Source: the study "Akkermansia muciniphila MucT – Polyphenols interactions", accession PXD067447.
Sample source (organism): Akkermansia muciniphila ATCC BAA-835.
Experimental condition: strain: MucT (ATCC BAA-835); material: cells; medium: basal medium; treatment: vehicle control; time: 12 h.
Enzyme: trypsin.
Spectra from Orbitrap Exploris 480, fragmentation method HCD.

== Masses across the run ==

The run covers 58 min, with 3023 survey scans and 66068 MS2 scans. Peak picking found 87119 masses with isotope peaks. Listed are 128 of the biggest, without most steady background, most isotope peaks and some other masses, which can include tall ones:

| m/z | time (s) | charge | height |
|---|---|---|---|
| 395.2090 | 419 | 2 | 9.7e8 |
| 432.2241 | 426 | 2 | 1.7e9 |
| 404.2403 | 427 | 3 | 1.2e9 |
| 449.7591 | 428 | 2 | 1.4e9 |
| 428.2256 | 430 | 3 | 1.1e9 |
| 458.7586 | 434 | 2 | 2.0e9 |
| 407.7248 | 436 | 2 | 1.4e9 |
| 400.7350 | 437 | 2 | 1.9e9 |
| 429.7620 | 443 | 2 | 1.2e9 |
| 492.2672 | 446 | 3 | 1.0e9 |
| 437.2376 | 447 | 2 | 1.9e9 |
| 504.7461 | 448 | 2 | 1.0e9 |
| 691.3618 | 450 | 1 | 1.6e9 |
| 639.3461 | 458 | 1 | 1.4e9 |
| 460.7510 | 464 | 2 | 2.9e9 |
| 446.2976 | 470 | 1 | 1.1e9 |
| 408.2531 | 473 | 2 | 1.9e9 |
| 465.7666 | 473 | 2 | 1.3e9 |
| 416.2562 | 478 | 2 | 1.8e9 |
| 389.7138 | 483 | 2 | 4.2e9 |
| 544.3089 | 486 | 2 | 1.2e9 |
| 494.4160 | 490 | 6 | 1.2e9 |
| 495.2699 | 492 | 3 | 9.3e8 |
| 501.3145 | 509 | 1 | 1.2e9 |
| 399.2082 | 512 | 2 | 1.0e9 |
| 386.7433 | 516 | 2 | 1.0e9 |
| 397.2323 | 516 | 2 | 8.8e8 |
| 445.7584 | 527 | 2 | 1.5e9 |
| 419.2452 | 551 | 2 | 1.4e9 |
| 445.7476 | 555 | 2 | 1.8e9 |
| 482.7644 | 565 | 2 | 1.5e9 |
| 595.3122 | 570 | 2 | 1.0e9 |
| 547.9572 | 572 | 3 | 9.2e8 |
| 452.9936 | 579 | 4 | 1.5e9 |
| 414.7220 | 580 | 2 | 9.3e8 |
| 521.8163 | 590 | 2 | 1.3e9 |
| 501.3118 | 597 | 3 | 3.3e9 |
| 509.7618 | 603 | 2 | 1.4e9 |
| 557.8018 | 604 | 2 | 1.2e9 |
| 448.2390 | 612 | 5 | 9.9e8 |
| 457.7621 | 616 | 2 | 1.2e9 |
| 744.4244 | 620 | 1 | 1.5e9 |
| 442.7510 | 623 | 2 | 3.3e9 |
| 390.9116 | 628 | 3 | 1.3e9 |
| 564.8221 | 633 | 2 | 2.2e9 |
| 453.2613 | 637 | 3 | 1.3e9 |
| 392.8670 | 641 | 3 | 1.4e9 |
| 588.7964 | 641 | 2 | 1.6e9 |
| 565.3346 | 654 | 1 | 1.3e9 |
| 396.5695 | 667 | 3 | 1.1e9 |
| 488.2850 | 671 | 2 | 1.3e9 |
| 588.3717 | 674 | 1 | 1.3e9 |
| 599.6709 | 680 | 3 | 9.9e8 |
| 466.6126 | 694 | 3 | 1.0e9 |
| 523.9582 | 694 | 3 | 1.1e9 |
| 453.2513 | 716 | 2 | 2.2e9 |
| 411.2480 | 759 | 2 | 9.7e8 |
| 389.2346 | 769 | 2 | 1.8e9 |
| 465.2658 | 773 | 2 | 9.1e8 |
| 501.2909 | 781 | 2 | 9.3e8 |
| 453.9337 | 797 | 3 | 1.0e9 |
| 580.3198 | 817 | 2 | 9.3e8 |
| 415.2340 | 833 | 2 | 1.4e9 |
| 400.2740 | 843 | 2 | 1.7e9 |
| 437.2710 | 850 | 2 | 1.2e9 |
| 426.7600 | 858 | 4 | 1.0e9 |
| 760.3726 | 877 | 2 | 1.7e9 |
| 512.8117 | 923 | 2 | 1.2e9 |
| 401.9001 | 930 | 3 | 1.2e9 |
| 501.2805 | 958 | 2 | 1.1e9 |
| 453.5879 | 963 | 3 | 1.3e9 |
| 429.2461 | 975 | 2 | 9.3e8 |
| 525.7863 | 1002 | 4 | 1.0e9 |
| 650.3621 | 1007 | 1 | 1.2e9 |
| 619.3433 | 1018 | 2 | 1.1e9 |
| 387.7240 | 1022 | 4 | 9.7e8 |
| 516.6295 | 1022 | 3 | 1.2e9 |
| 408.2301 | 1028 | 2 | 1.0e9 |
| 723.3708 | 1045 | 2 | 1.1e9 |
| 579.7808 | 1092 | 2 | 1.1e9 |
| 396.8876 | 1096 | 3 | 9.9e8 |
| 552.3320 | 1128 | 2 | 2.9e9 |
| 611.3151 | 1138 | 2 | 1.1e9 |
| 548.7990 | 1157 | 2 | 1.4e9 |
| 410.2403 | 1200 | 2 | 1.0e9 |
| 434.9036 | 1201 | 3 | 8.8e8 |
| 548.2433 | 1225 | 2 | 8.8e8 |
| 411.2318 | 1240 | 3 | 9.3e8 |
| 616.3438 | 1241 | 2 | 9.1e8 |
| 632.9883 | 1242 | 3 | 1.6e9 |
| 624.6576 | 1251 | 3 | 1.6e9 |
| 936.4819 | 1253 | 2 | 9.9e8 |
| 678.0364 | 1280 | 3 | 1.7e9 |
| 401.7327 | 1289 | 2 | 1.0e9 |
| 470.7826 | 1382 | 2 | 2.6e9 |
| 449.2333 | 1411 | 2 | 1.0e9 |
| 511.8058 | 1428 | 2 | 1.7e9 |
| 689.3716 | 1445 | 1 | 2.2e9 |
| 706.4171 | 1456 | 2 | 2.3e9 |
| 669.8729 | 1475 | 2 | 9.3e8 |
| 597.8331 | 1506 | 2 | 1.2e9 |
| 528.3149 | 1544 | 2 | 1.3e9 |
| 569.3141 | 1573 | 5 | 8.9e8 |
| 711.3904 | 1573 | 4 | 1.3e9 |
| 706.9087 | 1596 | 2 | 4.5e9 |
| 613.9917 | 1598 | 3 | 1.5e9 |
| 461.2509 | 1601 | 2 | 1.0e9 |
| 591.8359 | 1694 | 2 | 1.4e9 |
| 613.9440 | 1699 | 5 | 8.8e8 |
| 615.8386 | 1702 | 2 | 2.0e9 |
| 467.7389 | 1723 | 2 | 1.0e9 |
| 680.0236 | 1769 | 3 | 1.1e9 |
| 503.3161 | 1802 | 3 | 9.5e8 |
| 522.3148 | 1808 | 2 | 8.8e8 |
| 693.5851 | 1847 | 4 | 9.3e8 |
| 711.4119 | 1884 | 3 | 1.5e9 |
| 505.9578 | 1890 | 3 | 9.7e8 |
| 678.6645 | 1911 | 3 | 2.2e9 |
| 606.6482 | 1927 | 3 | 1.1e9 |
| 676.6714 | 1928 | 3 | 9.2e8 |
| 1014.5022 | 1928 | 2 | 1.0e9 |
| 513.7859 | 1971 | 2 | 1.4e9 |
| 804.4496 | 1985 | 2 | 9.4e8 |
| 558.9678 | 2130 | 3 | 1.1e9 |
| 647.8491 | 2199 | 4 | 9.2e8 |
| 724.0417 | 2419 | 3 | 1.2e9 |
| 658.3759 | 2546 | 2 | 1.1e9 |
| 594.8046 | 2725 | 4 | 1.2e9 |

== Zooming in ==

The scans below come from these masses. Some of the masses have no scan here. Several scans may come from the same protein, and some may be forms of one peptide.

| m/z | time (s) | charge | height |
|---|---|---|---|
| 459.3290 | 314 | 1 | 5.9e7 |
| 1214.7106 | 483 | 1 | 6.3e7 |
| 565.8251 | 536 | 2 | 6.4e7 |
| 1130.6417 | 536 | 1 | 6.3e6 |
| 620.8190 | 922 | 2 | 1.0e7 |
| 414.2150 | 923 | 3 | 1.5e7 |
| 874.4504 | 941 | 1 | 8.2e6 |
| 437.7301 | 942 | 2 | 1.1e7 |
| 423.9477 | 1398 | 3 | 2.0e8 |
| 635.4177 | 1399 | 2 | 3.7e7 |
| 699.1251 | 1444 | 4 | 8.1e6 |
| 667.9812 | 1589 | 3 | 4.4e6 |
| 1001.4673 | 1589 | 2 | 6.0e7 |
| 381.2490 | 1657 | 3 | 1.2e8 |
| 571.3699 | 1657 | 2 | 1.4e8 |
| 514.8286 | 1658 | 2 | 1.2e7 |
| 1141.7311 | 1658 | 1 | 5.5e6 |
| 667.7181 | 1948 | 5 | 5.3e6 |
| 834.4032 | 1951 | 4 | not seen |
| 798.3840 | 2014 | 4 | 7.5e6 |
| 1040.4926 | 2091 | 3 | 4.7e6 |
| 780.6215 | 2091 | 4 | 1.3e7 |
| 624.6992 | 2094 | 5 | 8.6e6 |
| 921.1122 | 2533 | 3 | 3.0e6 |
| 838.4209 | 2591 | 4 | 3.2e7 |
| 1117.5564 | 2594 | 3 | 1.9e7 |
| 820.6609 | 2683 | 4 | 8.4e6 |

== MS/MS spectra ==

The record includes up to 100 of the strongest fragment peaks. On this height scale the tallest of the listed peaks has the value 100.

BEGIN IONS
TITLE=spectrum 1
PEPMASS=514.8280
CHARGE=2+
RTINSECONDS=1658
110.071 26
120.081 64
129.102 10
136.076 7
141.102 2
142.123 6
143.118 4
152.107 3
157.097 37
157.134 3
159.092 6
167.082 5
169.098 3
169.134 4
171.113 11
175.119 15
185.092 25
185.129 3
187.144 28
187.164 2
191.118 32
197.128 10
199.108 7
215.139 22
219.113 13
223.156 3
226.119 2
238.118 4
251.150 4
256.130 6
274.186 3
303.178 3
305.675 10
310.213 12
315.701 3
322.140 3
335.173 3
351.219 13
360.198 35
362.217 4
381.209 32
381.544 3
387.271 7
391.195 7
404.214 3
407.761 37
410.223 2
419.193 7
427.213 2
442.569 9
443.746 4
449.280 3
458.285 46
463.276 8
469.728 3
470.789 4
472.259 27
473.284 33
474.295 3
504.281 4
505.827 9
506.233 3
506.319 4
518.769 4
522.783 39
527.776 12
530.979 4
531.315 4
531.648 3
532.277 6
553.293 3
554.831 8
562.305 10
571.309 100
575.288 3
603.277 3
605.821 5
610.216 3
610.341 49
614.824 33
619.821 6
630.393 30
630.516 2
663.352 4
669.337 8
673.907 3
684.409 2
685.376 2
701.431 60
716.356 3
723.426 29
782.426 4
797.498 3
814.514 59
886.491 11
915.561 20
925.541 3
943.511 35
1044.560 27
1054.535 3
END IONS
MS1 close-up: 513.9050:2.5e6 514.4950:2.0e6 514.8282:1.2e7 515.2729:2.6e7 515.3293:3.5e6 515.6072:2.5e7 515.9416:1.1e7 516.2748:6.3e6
ID: LTLADKLVR
Estimated confidence: 99%
From: Pyruvate flavodoxin/ferredoxin oxidoreductase domain protein (Amuc_0799, B2UQ98)
What each peak is: 175.119 -> y(1) +R; 274.186 -> y(2) +V; 387.271 -> y(3) +L; 630.393 -> y(5) +DK; 315.701 -> y(5)^2; 701.431 -> y(6) +A; 351.219 -> y(6)^2; 814.514 -> y(7) +L; 407.761 -> y(7)^2; 915.561 -> y(8) +T; 458.285 -> y(8)^2; 215.139 -> b(2) +LT; 684.409 -> y(6)-NH3; 449.280 -> y(8)-H2O^2; 197.128 -> b(2)-H2O; 310.213 -> b(3)-H2O; 187.144 -> a(2)

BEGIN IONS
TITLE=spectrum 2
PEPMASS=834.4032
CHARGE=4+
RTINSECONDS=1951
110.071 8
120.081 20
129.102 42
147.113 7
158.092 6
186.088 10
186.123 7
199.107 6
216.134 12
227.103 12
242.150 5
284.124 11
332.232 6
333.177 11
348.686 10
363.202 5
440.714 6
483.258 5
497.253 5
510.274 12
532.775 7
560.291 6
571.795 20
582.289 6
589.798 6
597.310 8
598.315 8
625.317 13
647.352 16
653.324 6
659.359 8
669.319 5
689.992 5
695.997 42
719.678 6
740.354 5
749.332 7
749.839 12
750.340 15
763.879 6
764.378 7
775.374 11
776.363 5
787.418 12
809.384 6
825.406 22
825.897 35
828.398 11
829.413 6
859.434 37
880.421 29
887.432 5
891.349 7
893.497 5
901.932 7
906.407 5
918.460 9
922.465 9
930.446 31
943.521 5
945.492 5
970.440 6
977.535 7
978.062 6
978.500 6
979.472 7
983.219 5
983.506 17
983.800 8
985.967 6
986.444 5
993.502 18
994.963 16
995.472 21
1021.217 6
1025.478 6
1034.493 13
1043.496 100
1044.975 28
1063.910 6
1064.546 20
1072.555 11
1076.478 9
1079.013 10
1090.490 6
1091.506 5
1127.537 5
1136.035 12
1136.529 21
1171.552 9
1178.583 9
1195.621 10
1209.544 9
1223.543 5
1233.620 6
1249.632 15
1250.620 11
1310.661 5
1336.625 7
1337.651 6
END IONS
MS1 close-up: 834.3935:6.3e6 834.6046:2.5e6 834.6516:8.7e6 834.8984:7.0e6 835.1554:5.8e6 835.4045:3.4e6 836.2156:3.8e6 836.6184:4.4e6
ID: SKFFSPDALANAPEGFECLDAKHPDWKGEK
Estimated confidence: 99%
From: Pyruvate flavodoxin/ferredoxin oxidoreductase domain protein (Amuc_0799, B2UQ98)
What each peak is: 147.113 -> y(1) +K; 333.177 -> y(3) +GE; 647.352 -> y(5) +WK; 859.434 -> y(7) +PD; 1195.621 -> y(10) +AKH; 598.315 -> y(10)^2; 1310.661 -> y(11) +D; 763.879 -> y(13)^2 +CL; 828.398 -> y(14)^2 +E; 901.932 -> y(15)^2 +F; 930.446 -> y(16)^2 +G; 994.963 -> y(17)^2 +E; 1043.496 -> y(18)^2 +P; 695.997 -> y(18)^3; 1079.013 -> y(19)^2 +A; 719.678 -> y(19)^3; 1136.035 -> y(20)^2 +N; 1171.552 -> y(21)^2 +A; 216.134 -> b(2) +SK; 363.202 -> b(3) +F; 510.274 -> b(4) +F; 597.310 -> b(5) +S; 809.384 -> b(7) +PD; 880.421 -> b(8) +A; 440.714 -> b(8)^2; 993.502 -> b(9) +L; 497.253 -> b(9)^2; 1064.546 -> b(10) +A; 532.775 -> b(10)^2; 1178.583 -> b(11) +N; 589.798 -> b(11)^2; 1249.632 -> b(12) +A; 625.317 -> b(12)^2; 129.102 -> y(1)-H2O; 979.472 -> y(8)-NH3; 985.967 -> y(17)-H2O^2; 986.444 -> y(17)-NH3^2; 1034.493 -> y(18)-H2O^2; 1127.537 -> y(20)-NH3^2; 199.107 -> b(2)-NH3; 158.092 -> internal AN-CO; 186.088 -> internal AN; 186.123 -> internal KG; 227.103 -> internal PE; 284.124 -> internal PDA; 582.289 -> internal PDALAN; 110.071 -> H immonium; 120.081 -> F immonium; 764.378 -> y(13)^2 13C; 995.472 -> y(17)^2 13C; 1136.529 -> y(20)^2 13C

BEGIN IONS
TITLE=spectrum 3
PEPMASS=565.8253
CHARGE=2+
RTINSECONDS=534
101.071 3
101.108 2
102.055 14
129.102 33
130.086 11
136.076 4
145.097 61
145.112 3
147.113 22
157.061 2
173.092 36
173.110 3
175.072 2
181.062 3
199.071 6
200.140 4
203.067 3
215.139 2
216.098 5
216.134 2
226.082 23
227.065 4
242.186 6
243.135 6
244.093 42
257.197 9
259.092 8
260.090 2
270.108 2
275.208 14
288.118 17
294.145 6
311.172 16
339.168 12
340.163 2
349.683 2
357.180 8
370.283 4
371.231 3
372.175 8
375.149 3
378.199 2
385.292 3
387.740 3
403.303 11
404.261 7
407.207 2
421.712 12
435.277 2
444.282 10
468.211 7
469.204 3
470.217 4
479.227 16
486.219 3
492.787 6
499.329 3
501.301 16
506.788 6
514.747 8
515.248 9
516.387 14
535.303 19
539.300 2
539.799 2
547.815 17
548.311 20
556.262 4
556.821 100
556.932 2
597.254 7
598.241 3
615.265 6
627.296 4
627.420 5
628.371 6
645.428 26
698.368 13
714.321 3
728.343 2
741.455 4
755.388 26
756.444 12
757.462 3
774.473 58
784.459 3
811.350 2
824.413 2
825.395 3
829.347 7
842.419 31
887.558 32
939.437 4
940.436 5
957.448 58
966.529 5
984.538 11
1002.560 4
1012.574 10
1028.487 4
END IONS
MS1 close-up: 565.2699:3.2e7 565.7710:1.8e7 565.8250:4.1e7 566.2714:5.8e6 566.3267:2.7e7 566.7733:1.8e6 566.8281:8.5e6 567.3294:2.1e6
ID: ENIEELKKK
Estimated confidence: 99%
From: Pyruvate flavodoxin/ferredoxin oxidoreductase domain protein (Amuc_0799, B2UQ98)
What each peak is: 147.113 -> y(1) +K; 275.208 -> y(2) +K; 403.303 -> y(3) +K; 516.387 -> y(4) +L; 645.428 -> y(5) +E; 774.473 -> y(6) +E; 387.740 -> y(6)^2; 887.558 -> y(7) +I; 444.282 -> y(7)^2; 501.301 -> y(8)^2 +N; 244.093 -> b(2) +EN; 357.180 -> b(3) +I; 486.219 -> b(4) +E; 615.265 -> b(5) +E; 728.343 -> b(6) +L; 984.538 -> b(8) +KK; 129.102 -> y(1)-H2O; 130.086 -> y(1)-NH3; 257.197 -> y(2)-H2O; 385.292 -> y(3)-H2O; 627.420 -> y(5)-H2O; 435.277 -> y(7)-H2O^2; 492.787 -> y(8)-NH3^2; 226.082 -> b(2)-H2O; 227.065 -> b(2)-NH3; 339.168 -> b(3)-H2O; 468.211 -> b(4)-H2O; 597.254 -> b(5)-H2O; 598.241 -> b(5)-NH3; 966.529 -> b(8)-H2O; 102.055 -> a(1); 216.098 -> a(2); 556.821 -> precursor-H2O^2; 215.139 -> internal IE-CO; 242.186 -> internal LK; 243.135 -> internal IE; 259.092 -> internal EE; 370.283 -> internal LKK; 371.231 -> internal ELK; 372.175 -> internal IEE; 101.108 -> K immonium
Looks chimeric with: TADSGYMTRK/2 at m/z 565.27, with 173.092 -> b(2); 288.118 -> b(3); 375.149 -> b(4); 404.261 -> y(3); 535.303 -> y(4); 698.368 -> y(5); 755.388 -> y(6); 842.419 -> y(7); 957.448 -> y(8); 1028.487 -> y(9)

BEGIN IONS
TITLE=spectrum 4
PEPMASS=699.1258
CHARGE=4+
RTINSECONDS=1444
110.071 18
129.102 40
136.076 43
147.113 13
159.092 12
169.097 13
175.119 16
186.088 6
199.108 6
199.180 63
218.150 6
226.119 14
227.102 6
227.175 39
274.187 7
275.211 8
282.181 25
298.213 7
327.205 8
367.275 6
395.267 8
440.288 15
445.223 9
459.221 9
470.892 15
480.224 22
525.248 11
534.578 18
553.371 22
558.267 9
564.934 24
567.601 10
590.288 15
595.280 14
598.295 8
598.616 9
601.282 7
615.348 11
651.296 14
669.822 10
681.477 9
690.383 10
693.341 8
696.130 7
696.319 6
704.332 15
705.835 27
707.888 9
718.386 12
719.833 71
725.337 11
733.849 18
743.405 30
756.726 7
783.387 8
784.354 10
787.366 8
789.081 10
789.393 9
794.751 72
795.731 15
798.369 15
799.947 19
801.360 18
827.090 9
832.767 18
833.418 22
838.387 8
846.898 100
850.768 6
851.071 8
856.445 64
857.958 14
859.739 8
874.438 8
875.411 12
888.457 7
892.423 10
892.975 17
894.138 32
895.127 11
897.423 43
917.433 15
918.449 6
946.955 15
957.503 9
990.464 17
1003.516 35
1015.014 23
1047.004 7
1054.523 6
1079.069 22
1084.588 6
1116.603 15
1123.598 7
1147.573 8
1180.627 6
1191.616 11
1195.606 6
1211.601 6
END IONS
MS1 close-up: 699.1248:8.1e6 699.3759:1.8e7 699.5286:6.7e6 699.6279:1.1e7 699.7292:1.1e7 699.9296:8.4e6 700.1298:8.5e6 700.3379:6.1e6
ID: ILANPQKDEADIAQQRENIEELKK
Estimated confidence: 99%
From: Pyruvate flavodoxin/ferredoxin oxidoreductase domain protein (Amuc_0799, B2UQ98)
What each peak is: 147.113 -> y(1) +K; 275.211 -> y(2) +K; 707.888 -> y(11)^2; 743.405 -> y(12)^2 +A; 799.947 -> y(13)^2 +I; 892.975 -> y(15)^2 +AD; 957.503 -> y(16)^2 +E; 1015.014 -> y(17)^2 +D; 1079.069 -> y(18)^2 +K; 1191.616 -> y(20)^2 +PQ; 794.751 -> y(20)^3; 832.767 -> y(21)^3 +N; 856.445 -> y(22)^3 +A; 894.138 -> y(23)^3 +L; 227.175 -> b(2) +IL; 298.213 -> b(3) +A; 1195.606 -> b(11); 598.295 -> b(11)^2; 129.102 -> y(1)-H2O; 199.180 -> a(2)

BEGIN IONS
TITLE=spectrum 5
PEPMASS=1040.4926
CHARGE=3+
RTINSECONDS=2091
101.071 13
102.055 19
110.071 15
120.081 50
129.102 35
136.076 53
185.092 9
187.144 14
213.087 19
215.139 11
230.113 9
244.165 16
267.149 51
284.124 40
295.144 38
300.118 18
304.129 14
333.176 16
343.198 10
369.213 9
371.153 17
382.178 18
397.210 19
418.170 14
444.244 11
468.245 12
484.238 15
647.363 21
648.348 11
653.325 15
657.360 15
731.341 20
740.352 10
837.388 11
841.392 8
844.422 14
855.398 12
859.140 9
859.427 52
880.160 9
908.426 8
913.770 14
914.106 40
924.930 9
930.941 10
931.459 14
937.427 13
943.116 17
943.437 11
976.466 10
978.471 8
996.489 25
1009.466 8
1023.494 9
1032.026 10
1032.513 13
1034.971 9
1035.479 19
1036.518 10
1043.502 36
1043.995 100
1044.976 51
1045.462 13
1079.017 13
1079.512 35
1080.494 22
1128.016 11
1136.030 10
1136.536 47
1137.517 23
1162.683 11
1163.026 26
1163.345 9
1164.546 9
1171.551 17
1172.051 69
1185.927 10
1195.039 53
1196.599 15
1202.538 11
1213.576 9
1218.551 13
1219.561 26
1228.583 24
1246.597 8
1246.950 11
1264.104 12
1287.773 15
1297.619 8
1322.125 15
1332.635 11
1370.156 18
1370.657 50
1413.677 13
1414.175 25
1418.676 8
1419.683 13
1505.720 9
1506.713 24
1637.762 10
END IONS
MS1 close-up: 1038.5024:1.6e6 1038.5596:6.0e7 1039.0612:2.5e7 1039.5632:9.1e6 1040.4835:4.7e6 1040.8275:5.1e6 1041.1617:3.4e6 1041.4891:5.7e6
Relative to scan 2, this peptide measures about 215.13 Da lighter. Recurring here: that scan's y(3), y(5), y(7), y(18)^2, y(19)^2, y(20)^2 and y(21)^2. Shifted by that mass: scan 2's b(4) to 295.144 (b(2) here), b(5) to 382.178 (b(3) here).
ID: FFSPDALANAPEGFECLDAKHPDWKGEK
Estimated confidence: 90%
From: Pyruvate flavodoxin/ferredoxin oxidoreductase domain protein (Amuc_0799, B2UQ98)
What each peak is: 333.176 -> y(3) +GEK; 647.363 -> y(5) +WK; 859.427 -> y(7) +PD; 996.489 -> y(8) +H; 1043.502 -> y(18)^2; 1079.017 -> y(19)^2 +A; 1136.030 -> y(20)^2 +N; 1171.551 -> y(21)^2 +A; 295.144 -> b(2) +FF; 382.178 -> b(3) +S; 129.102 -> y(1)-H2O; 444.244 -> y(4)-NH3; 978.471 -> y(8)-H2O; 1637.762 -> y(14)-H2O; 1034.971 -> y(18)-NH3^2; 1163.026 -> y(21)-NH3^2; 1219.561 -> y(22)-NH3^2; 1413.677 -> b(26)-H2O^2; 267.149 -> a(2); 284.124 -> internal PDA; 300.118 -> internal SPD; 397.210 -> internal PDAL; 468.245 -> internal PDALA; 102.055 -> E immonium; 110.071 -> H immonium; 120.081 -> F immonium; 1035.479 -> y(18)-NH3^2 13C; 1414.175 -> b(26)-H2O^2 13C

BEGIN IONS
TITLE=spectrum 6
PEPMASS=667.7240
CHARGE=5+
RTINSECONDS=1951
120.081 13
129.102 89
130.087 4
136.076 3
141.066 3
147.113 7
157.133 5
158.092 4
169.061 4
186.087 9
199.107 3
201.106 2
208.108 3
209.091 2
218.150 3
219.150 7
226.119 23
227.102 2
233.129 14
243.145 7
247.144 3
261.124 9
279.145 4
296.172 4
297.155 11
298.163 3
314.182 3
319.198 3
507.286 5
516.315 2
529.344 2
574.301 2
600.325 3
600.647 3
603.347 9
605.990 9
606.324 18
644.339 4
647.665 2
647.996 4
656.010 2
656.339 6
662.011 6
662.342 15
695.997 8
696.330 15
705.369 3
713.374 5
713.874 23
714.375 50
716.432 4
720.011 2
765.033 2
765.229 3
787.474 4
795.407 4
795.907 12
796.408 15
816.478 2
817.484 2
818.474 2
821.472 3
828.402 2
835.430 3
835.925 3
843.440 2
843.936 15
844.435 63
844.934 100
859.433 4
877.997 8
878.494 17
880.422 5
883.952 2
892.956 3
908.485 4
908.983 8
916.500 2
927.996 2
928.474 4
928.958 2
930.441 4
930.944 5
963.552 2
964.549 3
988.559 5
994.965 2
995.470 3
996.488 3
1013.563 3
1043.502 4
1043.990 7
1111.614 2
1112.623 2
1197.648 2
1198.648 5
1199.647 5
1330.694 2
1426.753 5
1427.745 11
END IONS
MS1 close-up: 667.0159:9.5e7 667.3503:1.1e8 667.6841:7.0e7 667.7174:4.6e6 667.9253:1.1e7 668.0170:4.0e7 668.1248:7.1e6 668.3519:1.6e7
Same neutral mass as scan 2, in a different charge state and at about the same time. Recurring here: that scan's b(8), y(1), y(7), y(14)^2, y(16)^2, y(17)^2, y(18)^2 and y(18)^3.
ID: SKFFSPDALANAPEGFECLDAKHPDWKGEK
Estimated confidence: 90%
From: Pyruvate flavodoxin/ferredoxin oxidoreductase domain protein (Amuc_0799, B2UQ98)
What each peak is: 147.113 -> y(1) +K; 859.433 -> y(7); 996.488 -> y(8) +H; 828.402 -> y(14)^2; 930.441 -> y(16)^2 +GF; 994.965 -> y(17)^2 +E; 1043.502 -> y(18)^2 +P; 695.997 -> y(18)^3; 880.422 -> b(8); 129.102 -> y(1)-H2O; 130.087 -> y(1)-NH3; 199.107 -> b(2)-NH3; 120.081 -> F immonium; 696.330 -> y(18)^3 13C; 930.944 -> y(16)^2 13C; 995.470 -> y(17)^2 13C
Looks chimeric with: ANKPYPMSFFMRPITAK/3 at m/z 667.02, with 186.087 -> b(2); 218.150 -> y(2); 314.182 -> b(3); 319.198 -> y(3); 574.301 -> b(5); 816.478 -> y(7); 963.552 -> y(8); 1197.648 -> y(10)

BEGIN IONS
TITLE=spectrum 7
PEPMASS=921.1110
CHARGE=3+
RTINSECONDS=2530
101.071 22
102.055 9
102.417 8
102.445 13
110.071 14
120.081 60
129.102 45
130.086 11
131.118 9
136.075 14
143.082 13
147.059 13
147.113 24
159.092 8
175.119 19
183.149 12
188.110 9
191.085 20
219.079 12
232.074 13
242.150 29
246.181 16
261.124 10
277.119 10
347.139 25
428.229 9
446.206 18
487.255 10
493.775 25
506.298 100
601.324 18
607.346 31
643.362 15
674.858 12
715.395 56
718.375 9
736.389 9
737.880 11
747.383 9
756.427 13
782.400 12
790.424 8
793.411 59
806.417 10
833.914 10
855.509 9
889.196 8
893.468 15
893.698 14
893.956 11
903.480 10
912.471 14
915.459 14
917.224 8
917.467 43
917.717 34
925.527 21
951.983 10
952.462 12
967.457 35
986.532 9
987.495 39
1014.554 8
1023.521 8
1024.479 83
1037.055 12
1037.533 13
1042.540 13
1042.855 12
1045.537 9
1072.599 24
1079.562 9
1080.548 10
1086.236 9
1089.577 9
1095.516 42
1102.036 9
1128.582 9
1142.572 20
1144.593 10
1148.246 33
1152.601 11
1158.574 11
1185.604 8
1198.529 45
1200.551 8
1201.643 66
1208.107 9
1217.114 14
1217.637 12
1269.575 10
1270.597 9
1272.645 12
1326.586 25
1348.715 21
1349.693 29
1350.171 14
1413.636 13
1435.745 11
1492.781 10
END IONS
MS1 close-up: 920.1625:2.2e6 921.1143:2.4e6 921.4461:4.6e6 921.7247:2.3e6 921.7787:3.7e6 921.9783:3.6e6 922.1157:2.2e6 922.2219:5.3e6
ID: SMQVLRPLFEFSGACAGC(+71.04)GETPYVK
Estimated confidence: 90%
From: Pyruvate flavodoxin/ferredoxin oxidoreductase domain protein (Amuc_0799, B2UQ98)
What each peak is: 147.113 -> y(1) +K; 246.181 -> y(2) +V; 506.298 -> y(4) +PY; 607.346 -> y(5) +T; 736.389 -> y(6) +E; 793.411 -> y(7) +G; 967.457 -> y(8) +C(+71.04); 1024.479 -> y(9) +G; 1095.516 -> y(10) +A; 1198.529 -> y(11) +C; 1269.575 -> y(12) +A; 1326.586 -> y(13) +G; 1158.574 -> y(21)^2; 1208.107 -> y(22)^2 +V; 219.079 -> b(2) +SM; 347.139 -> b(3) +Q; 446.206 -> b(4) +V; 715.395 -> b(6) +LR; 925.527 -> b(8) +PL; 1072.599 -> b(9) +F; 1201.643 -> b(10) +E; 601.324 -> b(10)^2; 1348.715 -> b(11) +F; 674.858 -> b(11)^2; 1435.745 -> b(12) +S; 718.375 -> b(12)^2; 1492.781 -> b(13) +G; 782.400 -> b(14)^2 +A; 833.914 -> b(15)^2 +C; 129.102 -> y(1)-H2O; 130.086 -> y(1)-NH3; 737.880 -> b(13)-H2O^2; 191.085 -> a(2); 232.074 -> internal GC(+71.04); 261.124 -> internal PY; 277.119 -> internal FE; 487.255 -> internal PLFE; 101.071 -> Q immonium; 102.055 -> E immonium; 120.081 -> F immonium; 136.075 -> Y immonium

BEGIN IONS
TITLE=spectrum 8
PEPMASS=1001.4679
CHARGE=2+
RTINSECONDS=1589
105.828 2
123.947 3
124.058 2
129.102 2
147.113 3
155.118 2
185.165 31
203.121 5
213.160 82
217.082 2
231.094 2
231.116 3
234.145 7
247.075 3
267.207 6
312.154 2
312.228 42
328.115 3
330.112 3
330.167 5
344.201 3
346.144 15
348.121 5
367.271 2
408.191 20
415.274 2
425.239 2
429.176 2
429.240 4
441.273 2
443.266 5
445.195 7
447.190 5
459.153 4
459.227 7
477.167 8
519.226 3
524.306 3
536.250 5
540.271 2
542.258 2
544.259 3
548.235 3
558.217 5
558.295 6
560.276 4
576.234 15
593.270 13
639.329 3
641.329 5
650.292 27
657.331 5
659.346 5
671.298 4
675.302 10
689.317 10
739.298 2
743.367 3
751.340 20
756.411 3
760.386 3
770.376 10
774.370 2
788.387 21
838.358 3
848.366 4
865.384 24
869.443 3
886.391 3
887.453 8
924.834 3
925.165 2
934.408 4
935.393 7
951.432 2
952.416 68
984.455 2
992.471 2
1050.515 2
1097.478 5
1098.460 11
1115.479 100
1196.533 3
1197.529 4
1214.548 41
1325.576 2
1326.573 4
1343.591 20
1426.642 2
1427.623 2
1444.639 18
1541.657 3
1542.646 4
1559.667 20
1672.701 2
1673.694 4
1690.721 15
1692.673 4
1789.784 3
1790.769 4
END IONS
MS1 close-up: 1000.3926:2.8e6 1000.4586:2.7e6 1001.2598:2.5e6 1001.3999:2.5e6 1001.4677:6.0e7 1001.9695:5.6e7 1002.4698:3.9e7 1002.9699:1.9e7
ID: VLVMDTEVYSNTGGQC(+71.04)SK
Estimated confidence: 90%
From: Pyruvate flavodoxin/ferredoxin oxidoreductase domain protein (Amuc_0799, B2UQ98)
What each peak is: 147.113 -> y(1) +K; 234.145 -> y(2) +S; 408.191 -> y(3) +C(+71.04); 536.250 -> y(4) +Q; 593.270 -> y(5) +G; 650.292 -> y(6) +G; 751.340 -> y(7) +T; 865.384 -> y(8) +N; 952.416 -> y(9) +S; 1115.479 -> y(10) +Y; 1214.548 -> y(11) +V; 1343.591 -> y(12) +E; 1444.639 -> y(13) +T; 1559.667 -> y(14) +D; 1789.784 -> y(16) +VM; 213.160 -> b(2) +VL; 312.228 -> b(3) +V; 443.266 -> b(4) +M; 558.295 -> b(5) +D; 659.346 -> b(6) +T; 788.387 -> b(7) +E; 887.453 -> b(8) +V; 1050.515 -> b(9) +Y; 129.102 -> y(1)-H2O; 519.226 -> y(4)-NH3; 934.408 -> y(9)-H2O; 935.393 -> y(9)-NH3; 1097.478 -> y(10)-H2O; 1098.460 -> y(10)-NH3; 1196.533 -> y(11)-H2O; 1197.529 -> y(11)-NH3; 1325.576 -> y(12)-H2O; 1326.573 -> y(12)-NH3; 1427.623 -> y(13)-NH3; 1541.657 -> y(14)-H2O; 1542.646 -> y(14)-NH3; 1672.701 -> y(15)-H2O; 886.391 -> y(16)-H2O^2; 641.329 -> b(6)-H2O; 770.376 -> b(7)-H2O; 869.443 -> b(8)-H2O; 185.165 -> a(2); 415.274 -> a(4); 760.386 -> a(7); 203.121 -> internal VM-CO; 217.082 -> internal DT; 231.116 -> internal VM; 247.075 -> internal MD; 312.154 -> internal TEV-H2O; 330.112 -> internal MDT-H2O; 330.167 -> internal TEV; 344.201 -> internal LVM; 346.144 -> internal VMD; 348.121 -> internal MDT; 445.195 -> internal DTEV; 447.190 -> internal VMDT; 459.227 -> internal LVMD; 477.167 -> internal MDTE; 1673.694 -> y(15)-H2O 13C

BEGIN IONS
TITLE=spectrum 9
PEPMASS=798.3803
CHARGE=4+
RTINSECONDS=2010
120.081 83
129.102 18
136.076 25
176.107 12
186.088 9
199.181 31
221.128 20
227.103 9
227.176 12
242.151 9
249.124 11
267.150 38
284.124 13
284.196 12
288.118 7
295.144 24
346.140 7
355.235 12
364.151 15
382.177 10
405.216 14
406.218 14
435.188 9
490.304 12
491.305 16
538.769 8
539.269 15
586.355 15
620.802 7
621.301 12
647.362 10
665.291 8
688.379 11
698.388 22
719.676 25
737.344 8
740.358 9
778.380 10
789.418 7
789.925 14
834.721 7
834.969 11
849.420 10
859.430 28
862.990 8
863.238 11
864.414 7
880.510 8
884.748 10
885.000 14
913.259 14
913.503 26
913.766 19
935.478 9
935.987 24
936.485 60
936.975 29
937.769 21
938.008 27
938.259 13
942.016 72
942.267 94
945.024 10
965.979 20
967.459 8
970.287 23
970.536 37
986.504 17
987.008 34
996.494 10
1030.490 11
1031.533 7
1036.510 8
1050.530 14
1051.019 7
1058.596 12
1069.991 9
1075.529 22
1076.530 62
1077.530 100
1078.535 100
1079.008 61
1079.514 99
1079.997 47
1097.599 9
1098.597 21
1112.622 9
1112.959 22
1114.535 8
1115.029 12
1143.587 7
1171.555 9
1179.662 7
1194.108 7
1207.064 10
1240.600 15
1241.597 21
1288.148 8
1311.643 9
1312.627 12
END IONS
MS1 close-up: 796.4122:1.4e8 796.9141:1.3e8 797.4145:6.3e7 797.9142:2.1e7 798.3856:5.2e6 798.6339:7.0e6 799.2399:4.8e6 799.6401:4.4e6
ID: FFSPDALANAPEGFEC(+71.04)LDAKHPDWKGEK
Estimated confidence: 35%
From: Pyruvate flavodoxin/ferredoxin oxidoreductase domain protein (Amuc_0799, B2UQ98), if the peptide is right
What each peak is: 647.362 -> y(5); 859.430 -> y(7) +PD; 996.494 -> y(8) +H; 965.979 -> y(16)^2; 1030.490 -> y(17)^2 +E; 1079.008 -> y(18)^2 +P; 719.676 -> y(18)^3; 1114.535 -> y(19)^2 +A; 1171.555 -> y(20)^2 +N; 1207.064 -> y(21)^2 +A; 295.144 -> b(2) +FF; 382.177 -> b(3) +S; 665.291 -> b(6) +PDA; 778.380 -> b(7) +L; 849.420 -> b(8) +A; 129.102 -> y(1)-H2O; 1069.991 -> y(18)-H2O^2; 267.150 -> a(2); 120.081 -> F immonium; 1079.514 -> y(18)^2 13C; 1115.029 -> y(19)^2 13C

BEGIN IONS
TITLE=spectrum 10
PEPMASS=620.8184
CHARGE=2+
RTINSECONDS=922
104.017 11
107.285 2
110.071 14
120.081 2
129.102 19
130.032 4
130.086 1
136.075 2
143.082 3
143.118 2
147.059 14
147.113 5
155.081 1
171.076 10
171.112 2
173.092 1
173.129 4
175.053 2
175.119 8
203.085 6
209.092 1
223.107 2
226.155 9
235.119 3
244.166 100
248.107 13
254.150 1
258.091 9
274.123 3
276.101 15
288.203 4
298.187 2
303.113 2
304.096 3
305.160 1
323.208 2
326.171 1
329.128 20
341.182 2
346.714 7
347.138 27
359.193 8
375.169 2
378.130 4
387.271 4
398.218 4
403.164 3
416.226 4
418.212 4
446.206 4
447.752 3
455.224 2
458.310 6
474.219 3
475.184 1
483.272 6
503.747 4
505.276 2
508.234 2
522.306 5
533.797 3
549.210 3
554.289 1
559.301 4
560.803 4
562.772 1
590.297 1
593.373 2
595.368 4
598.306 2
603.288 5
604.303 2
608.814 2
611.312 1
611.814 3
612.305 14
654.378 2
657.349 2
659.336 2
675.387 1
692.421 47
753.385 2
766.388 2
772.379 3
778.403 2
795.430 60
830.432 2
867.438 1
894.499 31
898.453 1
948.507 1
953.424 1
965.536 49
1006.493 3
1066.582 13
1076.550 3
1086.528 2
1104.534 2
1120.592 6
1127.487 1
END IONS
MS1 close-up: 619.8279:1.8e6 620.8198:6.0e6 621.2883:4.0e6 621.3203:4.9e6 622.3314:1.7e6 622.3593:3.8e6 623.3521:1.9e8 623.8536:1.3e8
ID: C(+71.04)TAVCPHAVIR
Estimated confidence: 90%
From: Pyruvate flavodoxin/ferredoxin oxidoreductase domain protein (Amuc_0799, B2UQ98)
What each peak is: 175.119 -> y(1) +R; 288.203 -> y(2) +I; 387.271 -> y(3) +V; 458.310 -> y(4) +A; 595.368 -> y(5) +H; 298.187 -> y(5)^2; 692.421 -> y(6) +P; 346.714 -> y(6)^2; 795.430 -> y(7) +C; 398.218 -> y(7)^2; 894.499 -> y(8) +V; 447.752 -> y(8)^2; 965.536 -> y(9) +A; 483.272 -> y(9)^2; 1066.582 -> y(10) +T; 533.797 -> y(10)^2; 276.101 -> b(2) +C(+71.04)T; 347.138 -> b(3) +A; 446.206 -> b(4) +V; 953.424 -> b(9); 675.387 -> y(6)-NH3; 778.403 -> y(7)-NH3; 948.507 -> y(9)-NH3; 258.091 -> b(2)-H2O; 329.128 -> b(3)-H2O; 147.059 -> a(1); 248.107 -> a(2); 418.212 -> a(4); 611.814 -> precursor-H2O^2; 612.305 -> precursor-NH3^2; 143.118 -> internal AV-CO; 155.081 -> internal TA-H2O; 171.112 -> internal AV; 173.092 -> internal TA; 203.085 -> internal VC; 235.119 -> internal PH; 274.123 -> internal AVC; 375.169 -> internal TAVC; 110.071 -> H immonium

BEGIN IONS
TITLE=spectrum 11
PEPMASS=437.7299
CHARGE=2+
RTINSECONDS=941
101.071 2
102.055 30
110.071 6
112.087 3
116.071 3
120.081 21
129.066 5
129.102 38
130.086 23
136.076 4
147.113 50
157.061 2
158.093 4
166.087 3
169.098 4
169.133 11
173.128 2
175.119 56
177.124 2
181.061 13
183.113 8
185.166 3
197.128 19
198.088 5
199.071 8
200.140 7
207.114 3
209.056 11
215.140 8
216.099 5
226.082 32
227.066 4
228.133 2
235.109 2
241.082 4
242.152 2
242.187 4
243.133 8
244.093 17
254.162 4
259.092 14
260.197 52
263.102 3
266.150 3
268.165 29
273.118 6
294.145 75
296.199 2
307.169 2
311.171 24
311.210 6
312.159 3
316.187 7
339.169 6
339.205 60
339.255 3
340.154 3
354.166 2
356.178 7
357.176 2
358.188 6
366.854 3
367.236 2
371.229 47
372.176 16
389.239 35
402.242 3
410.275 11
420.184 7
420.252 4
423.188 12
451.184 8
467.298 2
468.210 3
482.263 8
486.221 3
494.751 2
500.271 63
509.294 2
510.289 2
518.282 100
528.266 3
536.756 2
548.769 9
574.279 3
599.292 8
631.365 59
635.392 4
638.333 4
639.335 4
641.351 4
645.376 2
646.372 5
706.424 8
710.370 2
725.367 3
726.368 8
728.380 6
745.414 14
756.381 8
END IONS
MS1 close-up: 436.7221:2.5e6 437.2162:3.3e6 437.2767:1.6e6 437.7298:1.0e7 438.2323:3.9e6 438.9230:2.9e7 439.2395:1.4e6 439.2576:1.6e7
Compared with scan 3, this peptide measures about 256.19 Da lighter. Recurring here: scan 3's b(2), b(3), b(4) and y(1). Shifted by that mass, divided by the ion's charge: scan 3's y(4) to 260.197 (y(2) here), y(5) to 389.239 (y(3) here), y(6) to 518.282 (y(4) here), y(7) to 631.365 (y(5) here), y(7)^2 to 316.187 (y(5)^2 here).
ID: ENIEELK
Estimated confidence: 99%
From: Pyruvate flavodoxin/ferredoxin oxidoreductase domain protein (Amuc_0799, B2UQ98)
What each peak is: 147.113 -> y(1) +K; 260.197 -> y(2) +L; 389.239 -> y(3) +E; 518.282 -> y(4) +E; 631.365 -> y(5) +I; 316.187 -> y(5)^2; 745.414 -> y(6) +N; 244.093 -> b(2) +EN; 357.176 -> b(3) +I; 486.221 -> b(4) +E; 129.102 -> y(1)-H2O; 130.086 -> y(1)-NH3; 242.187 -> y(2)-H2O; 371.229 -> y(3)-H2O; 500.271 -> y(4)-H2O; 728.380 -> y(6)-NH3; 226.082 -> b(2)-H2O; 227.066 -> b(2)-NH3; 339.169 -> b(3)-H2O; 340.154 -> b(3)-NH3; 468.210 -> b(4)-H2O; 102.055 -> a(1); 216.099 -> a(2); 200.140 -> internal NI-CO; 215.140 -> internal IE-CO; 228.133 -> internal NI; 241.082 -> internal EE-H2O; 243.133 -> internal IE; 259.092 -> internal EE; 354.166 -> internal IEE-H2O; 372.176 -> internal IEE

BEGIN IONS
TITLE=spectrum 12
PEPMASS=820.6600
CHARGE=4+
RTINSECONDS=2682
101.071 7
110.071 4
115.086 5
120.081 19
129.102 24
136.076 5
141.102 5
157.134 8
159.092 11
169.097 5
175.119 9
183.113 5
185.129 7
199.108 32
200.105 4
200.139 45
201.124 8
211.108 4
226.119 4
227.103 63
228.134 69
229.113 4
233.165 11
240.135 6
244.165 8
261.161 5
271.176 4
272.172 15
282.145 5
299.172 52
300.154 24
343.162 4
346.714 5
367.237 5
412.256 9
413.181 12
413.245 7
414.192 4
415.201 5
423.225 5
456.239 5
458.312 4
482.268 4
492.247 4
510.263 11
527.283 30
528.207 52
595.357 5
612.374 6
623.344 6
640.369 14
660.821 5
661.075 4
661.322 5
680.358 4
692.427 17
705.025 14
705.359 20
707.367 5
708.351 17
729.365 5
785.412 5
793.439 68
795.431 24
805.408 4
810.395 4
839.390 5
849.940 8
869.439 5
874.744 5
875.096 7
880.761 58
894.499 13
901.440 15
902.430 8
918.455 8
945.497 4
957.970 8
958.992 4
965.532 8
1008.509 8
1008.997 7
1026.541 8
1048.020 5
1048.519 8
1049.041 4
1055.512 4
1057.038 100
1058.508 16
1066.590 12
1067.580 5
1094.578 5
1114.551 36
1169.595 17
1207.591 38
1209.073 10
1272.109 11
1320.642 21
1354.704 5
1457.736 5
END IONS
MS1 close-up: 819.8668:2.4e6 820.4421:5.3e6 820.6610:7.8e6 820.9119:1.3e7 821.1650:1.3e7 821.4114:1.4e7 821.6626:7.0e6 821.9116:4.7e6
Compared with scan 10, this peptide measures about 2038.99 Da heavier. Recurring here: scan 10's y(1), y(4), y(6), y(6)^2, y(7), y(8), y(9) and y(10).
ID: NLALDLPEWDPTLCIQCGKCTAVCPHAVIR
Estimated confidence: 99%
From: Pyruvate flavodoxin/ferredoxin oxidoreductase domain protein (Amuc_0799, B2UQ98)
What each peak is: 175.119 -> y(1) +R; 458.312 -> y(4) +AVI; 692.427 -> y(6) +PH; 346.714 -> y(6)^2; 795.431 -> y(7) +C; 894.499 -> y(8) +V; 965.532 -> y(9) +A; 1066.590 -> y(10) +T; 1169.595 -> y(11) +C; 1354.704 -> y(13) +GK; 1457.736 -> y(14) +C; 729.365 -> y(14)^2; 849.940 -> y(16)^2 +IQ; 901.440 -> y(17)^2 +C; 957.970 -> y(18)^2 +L; 1008.509 -> y(19)^2 +T; 1057.038 -> y(20)^2 +P; 705.025 -> y(20)^3; 1114.551 -> y(21)^2 +D; 1207.591 -> y(22)^2 +W; 1272.109 -> y(23)^2 +E; 1320.642 -> y(24)^2 +P; 880.761 -> y(24)^3; 918.455 -> y(25)^3 +L; 228.134 -> b(2) +NL; 299.172 -> b(3) +A; 412.256 -> b(4) +L; 527.283 -> b(5) +D; 640.369 -> b(6) +L; 1048.020 -> y(20)-H2O^2; 1048.519 -> y(20)-NH3^2; 211.108 -> b(2)-NH3; 282.145 -> b(3)-NH3; 510.263 -> b(5)-NH3; 623.344 -> b(6)-NH3; 200.139 -> a(2); 271.176 -> a(3); 612.374 -> a(6); 157.134 -> internal LA-CO; 185.129 -> internal LA; 199.108 -> internal PT; 227.103 -> internal PE; 300.154 -> internal ALD; 413.181 -> internal PEW; 415.201 -> internal PTLC; 528.207 -> internal PEWD; 101.071 -> Q immonium; 110.071 -> H immonium; 159.092 -> W immonium; 705.359 -> y(20)^3 13C

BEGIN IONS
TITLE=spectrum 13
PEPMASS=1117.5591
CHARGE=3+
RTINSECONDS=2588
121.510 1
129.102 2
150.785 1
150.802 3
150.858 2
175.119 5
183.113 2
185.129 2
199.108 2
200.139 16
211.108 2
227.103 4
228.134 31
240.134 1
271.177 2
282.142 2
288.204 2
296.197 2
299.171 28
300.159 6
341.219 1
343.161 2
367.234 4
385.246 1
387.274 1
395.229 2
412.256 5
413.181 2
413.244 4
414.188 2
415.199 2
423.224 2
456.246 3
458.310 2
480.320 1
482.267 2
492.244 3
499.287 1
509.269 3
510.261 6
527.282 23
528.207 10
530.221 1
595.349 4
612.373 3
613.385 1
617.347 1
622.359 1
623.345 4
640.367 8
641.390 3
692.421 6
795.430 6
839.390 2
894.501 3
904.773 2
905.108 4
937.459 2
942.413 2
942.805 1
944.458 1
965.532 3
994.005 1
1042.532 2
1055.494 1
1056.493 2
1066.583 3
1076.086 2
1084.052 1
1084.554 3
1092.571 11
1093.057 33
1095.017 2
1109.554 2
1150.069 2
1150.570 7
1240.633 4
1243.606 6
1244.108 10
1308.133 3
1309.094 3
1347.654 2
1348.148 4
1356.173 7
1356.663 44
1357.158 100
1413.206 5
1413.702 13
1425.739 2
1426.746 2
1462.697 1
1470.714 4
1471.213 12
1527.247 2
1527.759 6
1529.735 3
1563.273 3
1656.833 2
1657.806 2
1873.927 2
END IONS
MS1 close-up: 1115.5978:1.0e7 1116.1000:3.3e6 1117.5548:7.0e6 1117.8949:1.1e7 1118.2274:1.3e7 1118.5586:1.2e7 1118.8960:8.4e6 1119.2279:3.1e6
Compared with scan 12, this peptide measures about 71.04 Da heavier. Shared peaks include scan 12's b(6), y(1), y(4), y(6), y(7), y(8), y(9) and y(10). Moved by the same mass, divided by the ion's charge: scan 12's y(11) to 1240.633, y(13) to 1425.739, y(21)^2 to 1150.069.
ID: NLALDLPEWDPTLCIQCGKC(+71.04)TAVCPHAVIR
Estimated confidence: 90%
From: Pyruvate flavodoxin/ferredoxin oxidoreductase domain protein (Amuc_0799, B2UQ98)
What each peak is: 175.119 -> y(1) +R; 288.204 -> y(2) +I; 387.274 -> y(3) +V; 458.310 -> y(4) +A; 692.421 -> y(6) +PH; 795.430 -> y(7) +C; 894.501 -> y(8) +V; 965.532 -> y(9) +A; 1066.583 -> y(10) +T; 1240.633 -> y(11) +C(+71.04); 1425.739 -> y(13) +GK; 1656.833 -> y(15) +QC; 1150.069 -> y(21)^2; 228.134 -> b(2) +NL; 299.171 -> b(3) +A; 412.256 -> b(4) +L; 527.282 -> b(5) +D; 640.367 -> b(6) +L; 211.108 -> b(2)-NH3; 282.142 -> b(3)-NH3; 395.229 -> b(4)-NH3; 509.269 -> b(5)-H2O; 510.261 -> b(5)-NH3; 622.359 -> b(6)-H2O; 623.345 -> b(6)-NH3; 1347.654 -> b(12)-H2O; 200.139 -> a(2); 271.177 -> a(3); 499.287 -> a(5); 612.373 -> a(6); 413.181 -> internal PEW; 415.199 -> internal PTLC; 528.207 -> internal PEWD; 1426.746 -> y(13) 13C

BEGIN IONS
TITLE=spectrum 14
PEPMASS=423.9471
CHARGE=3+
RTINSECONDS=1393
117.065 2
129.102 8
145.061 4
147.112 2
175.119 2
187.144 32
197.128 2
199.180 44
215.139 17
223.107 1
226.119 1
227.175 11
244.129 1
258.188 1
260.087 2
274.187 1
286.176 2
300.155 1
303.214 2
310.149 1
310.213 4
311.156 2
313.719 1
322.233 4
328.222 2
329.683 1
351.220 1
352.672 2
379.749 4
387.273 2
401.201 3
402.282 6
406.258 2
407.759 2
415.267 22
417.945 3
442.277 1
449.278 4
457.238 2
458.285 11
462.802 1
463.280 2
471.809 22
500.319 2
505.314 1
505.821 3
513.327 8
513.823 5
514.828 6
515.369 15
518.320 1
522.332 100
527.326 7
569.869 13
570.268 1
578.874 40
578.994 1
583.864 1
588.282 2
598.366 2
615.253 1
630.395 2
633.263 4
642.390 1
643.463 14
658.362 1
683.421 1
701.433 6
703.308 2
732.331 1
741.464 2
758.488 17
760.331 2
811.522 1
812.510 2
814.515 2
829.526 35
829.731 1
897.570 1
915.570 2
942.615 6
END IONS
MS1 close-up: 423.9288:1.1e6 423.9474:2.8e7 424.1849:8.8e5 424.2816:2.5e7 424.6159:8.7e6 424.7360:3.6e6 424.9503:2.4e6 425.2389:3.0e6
Against scan 1, this peptide measures about 241.18 Da heavier. Shifted by that mass, divided by the ion's charge: that scan's y(2) to 515.369 (y(4) here), y(6) to 942.615 (y(8) here), y(6)^2 to 471.809 (y(8)^2 here), y(8)^2 to 578.874 (y(10)^2 here).
ID: LLTLADKLVRK
Estimated confidence: 99%
From: Pyruvate flavodoxin/ferredoxin oxidoreductase domain protein (Amuc_0799, B2UQ98)
What each peak is: 147.112 -> y(1) +K; 303.214 -> y(2) +R; 402.282 -> y(3) +V; 515.369 -> y(4) +L; 258.188 -> y(4)^2; 643.463 -> y(5) +K; 322.233 -> y(5)^2; 758.488 -> y(6) +D; 379.749 -> y(6)^2; 829.526 -> y(7) +A; 415.267 -> y(7)^2; 942.615 -> y(8) +L; 471.809 -> y(8)^2; 522.332 -> y(9)^2 +T; 578.874 -> y(10)^2 +L; 227.175 -> b(2) +LL; 328.222 -> b(3) +T; 129.102 -> y(1)-H2O; 313.719 -> y(5)-NH3^2; 741.464 -> y(6)-NH3; 811.522 -> y(7)-H2O; 406.258 -> y(7)-H2O^2; 462.802 -> y(8)-H2O^2; 513.327 -> y(9)-H2O^2; 513.823 -> y(9)-NH3^2; 569.869 -> y(10)-H2O^2; 310.213 -> b(3)-H2O; 199.180 -> a(2); 417.945 -> precursor-H2O^3; 187.144 -> internal LT-CO; 197.128 -> internal LT-H2O; 215.139 -> internal LT; 244.129 -> internal DK; 286.176 -> internal TLA; 300.155 -> internal LAD; 401.201 -> internal TLAD

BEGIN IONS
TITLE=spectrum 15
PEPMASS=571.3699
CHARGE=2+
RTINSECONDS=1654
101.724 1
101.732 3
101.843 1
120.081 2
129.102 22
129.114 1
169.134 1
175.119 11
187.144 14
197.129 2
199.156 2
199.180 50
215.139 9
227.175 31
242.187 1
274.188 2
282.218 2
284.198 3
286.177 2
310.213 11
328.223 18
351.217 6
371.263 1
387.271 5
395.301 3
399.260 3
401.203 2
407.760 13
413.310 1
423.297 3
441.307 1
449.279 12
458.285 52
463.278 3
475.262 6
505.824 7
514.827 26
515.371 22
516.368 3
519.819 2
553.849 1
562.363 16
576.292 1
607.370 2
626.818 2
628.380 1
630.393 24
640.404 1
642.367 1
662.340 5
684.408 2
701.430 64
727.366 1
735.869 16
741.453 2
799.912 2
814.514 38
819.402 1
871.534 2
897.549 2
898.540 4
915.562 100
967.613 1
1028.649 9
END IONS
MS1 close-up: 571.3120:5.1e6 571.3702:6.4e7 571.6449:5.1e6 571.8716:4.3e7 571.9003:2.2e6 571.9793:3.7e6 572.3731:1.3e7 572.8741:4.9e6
Against scan 1, this peptide measures about 113.08 Da heavier. The two peak together, so the shorter may have broken off the longer in the ion source. The peaks in common include scan 1's y(3), y(5), y(6), y(6)^2, y(7), y(7)^2, y(8) and y(8)^2. Shifted by that mass: scan 1's b(2) to 328.223 (b(3) here).
ID: LLTLADKLVR
Estimated confidence: 99%
From: Pyruvate flavodoxin/ferredoxin oxidoreductase domain protein (Amuc_0799, B2UQ98)
What each peak is: 175.119 -> y(1) +R; 274.188 -> y(2) +V; 387.271 -> y(3) +L; 515.371 -> y(4) +K; 630.393 -> y(5) +D; 701.430 -> y(6) +A; 351.217 -> y(6)^2; 814.514 -> y(7) +L; 407.760 -> y(7)^2; 915.562 -> y(8) +T; 458.285 -> y(8)^2; 1028.649 -> y(9) +L; 514.827 -> y(9)^2; 227.175 -> b(2) +LL; 328.223 -> b(3) +T; 441.307 -> b(4) +L; 967.613 -> b(9); 684.408 -> y(6)-NH3; 897.549 -> y(8)-H2O; 898.540 -> y(8)-NH3; 449.279 -> y(8)-H2O^2; 505.824 -> y(9)-H2O^2; 310.213 -> b(3)-H2O; 423.297 -> b(4)-H2O; 199.180 -> a(2); 413.310 -> a(4); 562.363 -> precursor-H2O^2; 187.144 -> internal LT-CO; 197.129 -> internal LT-H2O; 215.139 -> internal LT; 242.187 -> internal KL; 286.177 -> internal TLA; 399.260 -> internal LTLA; 401.203 -> internal TLAD; 129.114 -> R immonium

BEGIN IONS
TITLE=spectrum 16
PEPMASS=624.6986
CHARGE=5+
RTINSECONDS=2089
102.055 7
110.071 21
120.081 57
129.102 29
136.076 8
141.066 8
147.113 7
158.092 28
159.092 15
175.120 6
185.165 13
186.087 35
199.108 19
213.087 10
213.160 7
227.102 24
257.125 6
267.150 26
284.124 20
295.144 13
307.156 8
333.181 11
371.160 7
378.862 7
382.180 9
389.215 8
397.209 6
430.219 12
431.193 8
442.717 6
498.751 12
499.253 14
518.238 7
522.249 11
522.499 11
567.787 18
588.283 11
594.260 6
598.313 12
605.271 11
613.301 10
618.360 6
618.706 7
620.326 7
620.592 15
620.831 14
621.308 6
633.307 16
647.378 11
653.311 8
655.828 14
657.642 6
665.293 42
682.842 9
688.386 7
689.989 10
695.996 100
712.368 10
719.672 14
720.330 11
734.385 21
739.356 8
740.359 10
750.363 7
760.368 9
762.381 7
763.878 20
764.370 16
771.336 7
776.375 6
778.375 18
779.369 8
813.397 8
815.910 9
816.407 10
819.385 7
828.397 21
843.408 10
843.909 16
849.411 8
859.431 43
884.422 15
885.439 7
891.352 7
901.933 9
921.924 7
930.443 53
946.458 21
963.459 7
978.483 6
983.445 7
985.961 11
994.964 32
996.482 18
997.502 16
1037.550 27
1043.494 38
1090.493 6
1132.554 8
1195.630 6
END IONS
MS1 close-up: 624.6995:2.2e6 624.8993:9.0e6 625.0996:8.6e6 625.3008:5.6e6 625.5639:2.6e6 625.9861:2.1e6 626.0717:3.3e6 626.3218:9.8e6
The same neutral mass as scan 5, in a different charge state and at about the same time. The peaks in common include scan 5's b(2), b(3), y(3), y(7), y(8) and y(18)^2.
ID: FFSPDALANAPEGFECLDAKHPDWKGEK
Estimated confidence: 99%
From: Pyruvate flavodoxin/ferredoxin oxidoreductase domain protein (Amuc_0799, B2UQ98)
What each peak is: 147.113 -> y(1) +K; 333.181 -> y(3) +GE; 762.381 -> y(6) +DWK; 859.431 -> y(7) +P; 430.219 -> y(7)^2; 996.482 -> y(8) +H; 498.751 -> y(8)^2; 1195.630 -> y(10) +AK; 598.313 -> y(10)^2; 655.828 -> y(11)^2 +D; 712.368 -> y(12)^2 +L; 763.878 -> y(13)^2 +C; 828.397 -> y(14)^2 +E; 901.933 -> y(15)^2 +F; 930.443 -> y(16)^2 +G; 994.964 -> y(17)^2 +E; 1043.494 -> y(18)^2 +P; 695.996 -> y(18)^3; 719.672 -> y(19)^3 +A; 295.144 -> b(2) +FF; 382.180 -> b(3) +S; 594.260 -> b(5) +PD; 665.293 -> b(6) +A; 778.375 -> b(7) +L; 849.411 -> b(8) +A; 963.459 -> b(9) +N; 129.102 -> y(1)-H2O; 978.483 -> y(8)-H2O; 819.385 -> y(14)-H2O^2; 921.924 -> y(16)-NH3^2; 985.961 -> y(17)-H2O^2; 760.368 -> b(7)-H2O; 267.150 -> a(2); 158.092 -> internal AN-CO; 186.087 -> internal AN; 199.108 -> internal PE-CO; 213.087 -> internal PD; 227.102 -> internal PE; 257.125 -> internal ANA; 284.124 -> internal PDA; 371.160 -> internal SPDA; 397.209 -> internal PDAL; 431.193 -> internal PEGF; 102.055 -> E immonium; 110.071 -> H immonium; 120.081 -> F immonium; 159.092 -> W immonium; 499.253 -> y(8)^2 13C
Looks chimeric with: TLREYAPDWVMHLAAESHVDR/4 at m/z 624.81, with 175.120 -> y(1); 389.215 -> y(3); 734.385 -> b(6); 884.422 -> y(8); 946.458 -> b(8); 997.502 -> y(9)

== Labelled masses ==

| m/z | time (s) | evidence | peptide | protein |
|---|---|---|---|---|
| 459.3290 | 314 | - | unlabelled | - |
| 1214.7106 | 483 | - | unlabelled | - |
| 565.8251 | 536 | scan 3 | ENIEELKKK | Pyruvate flavodoxin/ferredoxin oxidoreductase domain protein (B2UQ98) |
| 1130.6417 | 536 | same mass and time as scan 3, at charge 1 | ENIEELKKK | Pyruvate flavodoxin/ferredoxin oxidoreductase domain protein (B2UQ98) |
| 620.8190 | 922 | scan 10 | C(+71.04)TAVCPHAVIR | Pyruvate flavodoxin/ferredoxin oxidoreductase domain protein (B2UQ98) |
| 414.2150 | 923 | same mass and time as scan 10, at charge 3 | C(+71.04)TAVCPHAVIR | Pyruvate flavodoxin/ferredoxin oxidoreductase domain protein (B2UQ98) |
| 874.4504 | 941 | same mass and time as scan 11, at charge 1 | ENIEELK | Pyruvate flavodoxin/ferredoxin oxidoreductase domain protein (B2UQ98) |
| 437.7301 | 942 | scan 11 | ENIEELK | Pyruvate flavodoxin/ferredoxin oxidoreductase domain protein (B2UQ98) |
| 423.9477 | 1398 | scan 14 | LLTLADKLVRK | Pyruvate flavodoxin/ferredoxin oxidoreductase domain protein (B2UQ98) |
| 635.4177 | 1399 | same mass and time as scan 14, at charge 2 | LLTLADKLVRK | Pyruvate flavodoxin/ferredoxin oxidoreductase domain protein (B2UQ98) |
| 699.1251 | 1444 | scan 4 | ILANPQKDEADIAQQRENIEELKK | Pyruvate flavodoxin/ferredoxin oxidoreductase domain protein (B2UQ98) |
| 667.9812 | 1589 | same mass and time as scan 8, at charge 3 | VLVMDTEVYSNTGGQC(+71.04)SK | Pyruvate flavodoxin/ferredoxin oxidoreductase domain protein (B2UQ98) |
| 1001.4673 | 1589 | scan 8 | VLVMDTEVYSNTGGQC(+71.04)SK | Pyruvate flavodoxin/ferredoxin oxidoreductase domain protein (B2UQ98) |
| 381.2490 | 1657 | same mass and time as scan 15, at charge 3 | LLTLADKLVR | Pyruvate flavodoxin/ferredoxin oxidoreductase domain protein (B2UQ98) |
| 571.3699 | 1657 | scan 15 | LLTLADKLVR | Pyruvate flavodoxin/ferredoxin oxidoreductase domain protein (B2UQ98) |
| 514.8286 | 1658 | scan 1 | LTLADKLVR | Pyruvate flavodoxin/ferredoxin oxidoreductase domain protein (B2UQ98) |
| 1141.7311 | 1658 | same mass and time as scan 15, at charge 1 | LLTLADKLVR | Pyruvate flavodoxin/ferredoxin oxidoreductase domain protein (B2UQ98) |
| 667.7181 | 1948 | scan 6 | SKFFSPDALANAPEGFECLDAKHPDWKGEK | Pyruvate flavodoxin/ferredoxin oxidoreductase domain protein (B2UQ98) |
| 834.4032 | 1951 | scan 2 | SKFFSPDALANAPEGFECLDAKHPDWKGEK | Pyruvate flavodoxin/ferredoxin oxidoreductase domain protein (B2UQ98) |
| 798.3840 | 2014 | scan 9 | FFSPDALANAPEGFEC(+71.04)LDAKHPDWKGEK (only a guess) | Pyruvate flavodoxin/ferredoxin oxidoreductase domain protein (B2UQ98), if the peptide is right |
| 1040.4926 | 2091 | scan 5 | FFSPDALANAPEGFECLDAKHPDWKGEK | Pyruvate flavodoxin/ferredoxin oxidoreductase domain protein (B2UQ98) |
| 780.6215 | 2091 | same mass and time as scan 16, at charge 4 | FFSPDALANAPEGFECLDAKHPDWKGEK | Pyruvate flavodoxin/ferredoxin oxidoreductase domain protein (B2UQ98) |
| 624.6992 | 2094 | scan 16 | FFSPDALANAPEGFECLDAKHPDWKGEK | Pyruvate flavodoxin/ferredoxin oxidoreductase domain protein (B2UQ98) |
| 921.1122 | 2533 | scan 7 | SMQVLRPLFEFSGACAGC(+71.04)GETPYVK | Pyruvate flavodoxin/ferredoxin oxidoreductase domain protein (B2UQ98) |
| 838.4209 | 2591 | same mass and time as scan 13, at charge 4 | NLALDLPEWDPTLCIQCGKC(+71.04)TAVCPHAVIR | Pyruvate flavodoxin/ferredoxin oxidoreductase domain protein (B2UQ98) |
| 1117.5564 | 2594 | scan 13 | NLALDLPEWDPTLCIQCGKC(+71.04)TAVCPHAVIR | Pyruvate flavodoxin/ferredoxin oxidoreductase domain protein (B2UQ98) |
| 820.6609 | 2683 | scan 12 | NLALDLPEWDPTLCIQCGKCTAVCPHAVIR | Pyruvate flavodoxin/ferredoxin oxidoreductase domain protein (B2UQ98) |

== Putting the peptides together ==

- Scans 1, 2, 3, 4, 5, 6, 7, 8, 10, 11, 12, 13, 14, 15 and 16: 12 peptides of Pyruvate flavodoxin/ferredoxin oxidoreductase domain protein (Amuc_0799, B2UQ98). These scans cover residues 689-748, 818-842, 929-953, 963-973 and 1004-1021 of its 1192 residues. Scan 9 may belong here too.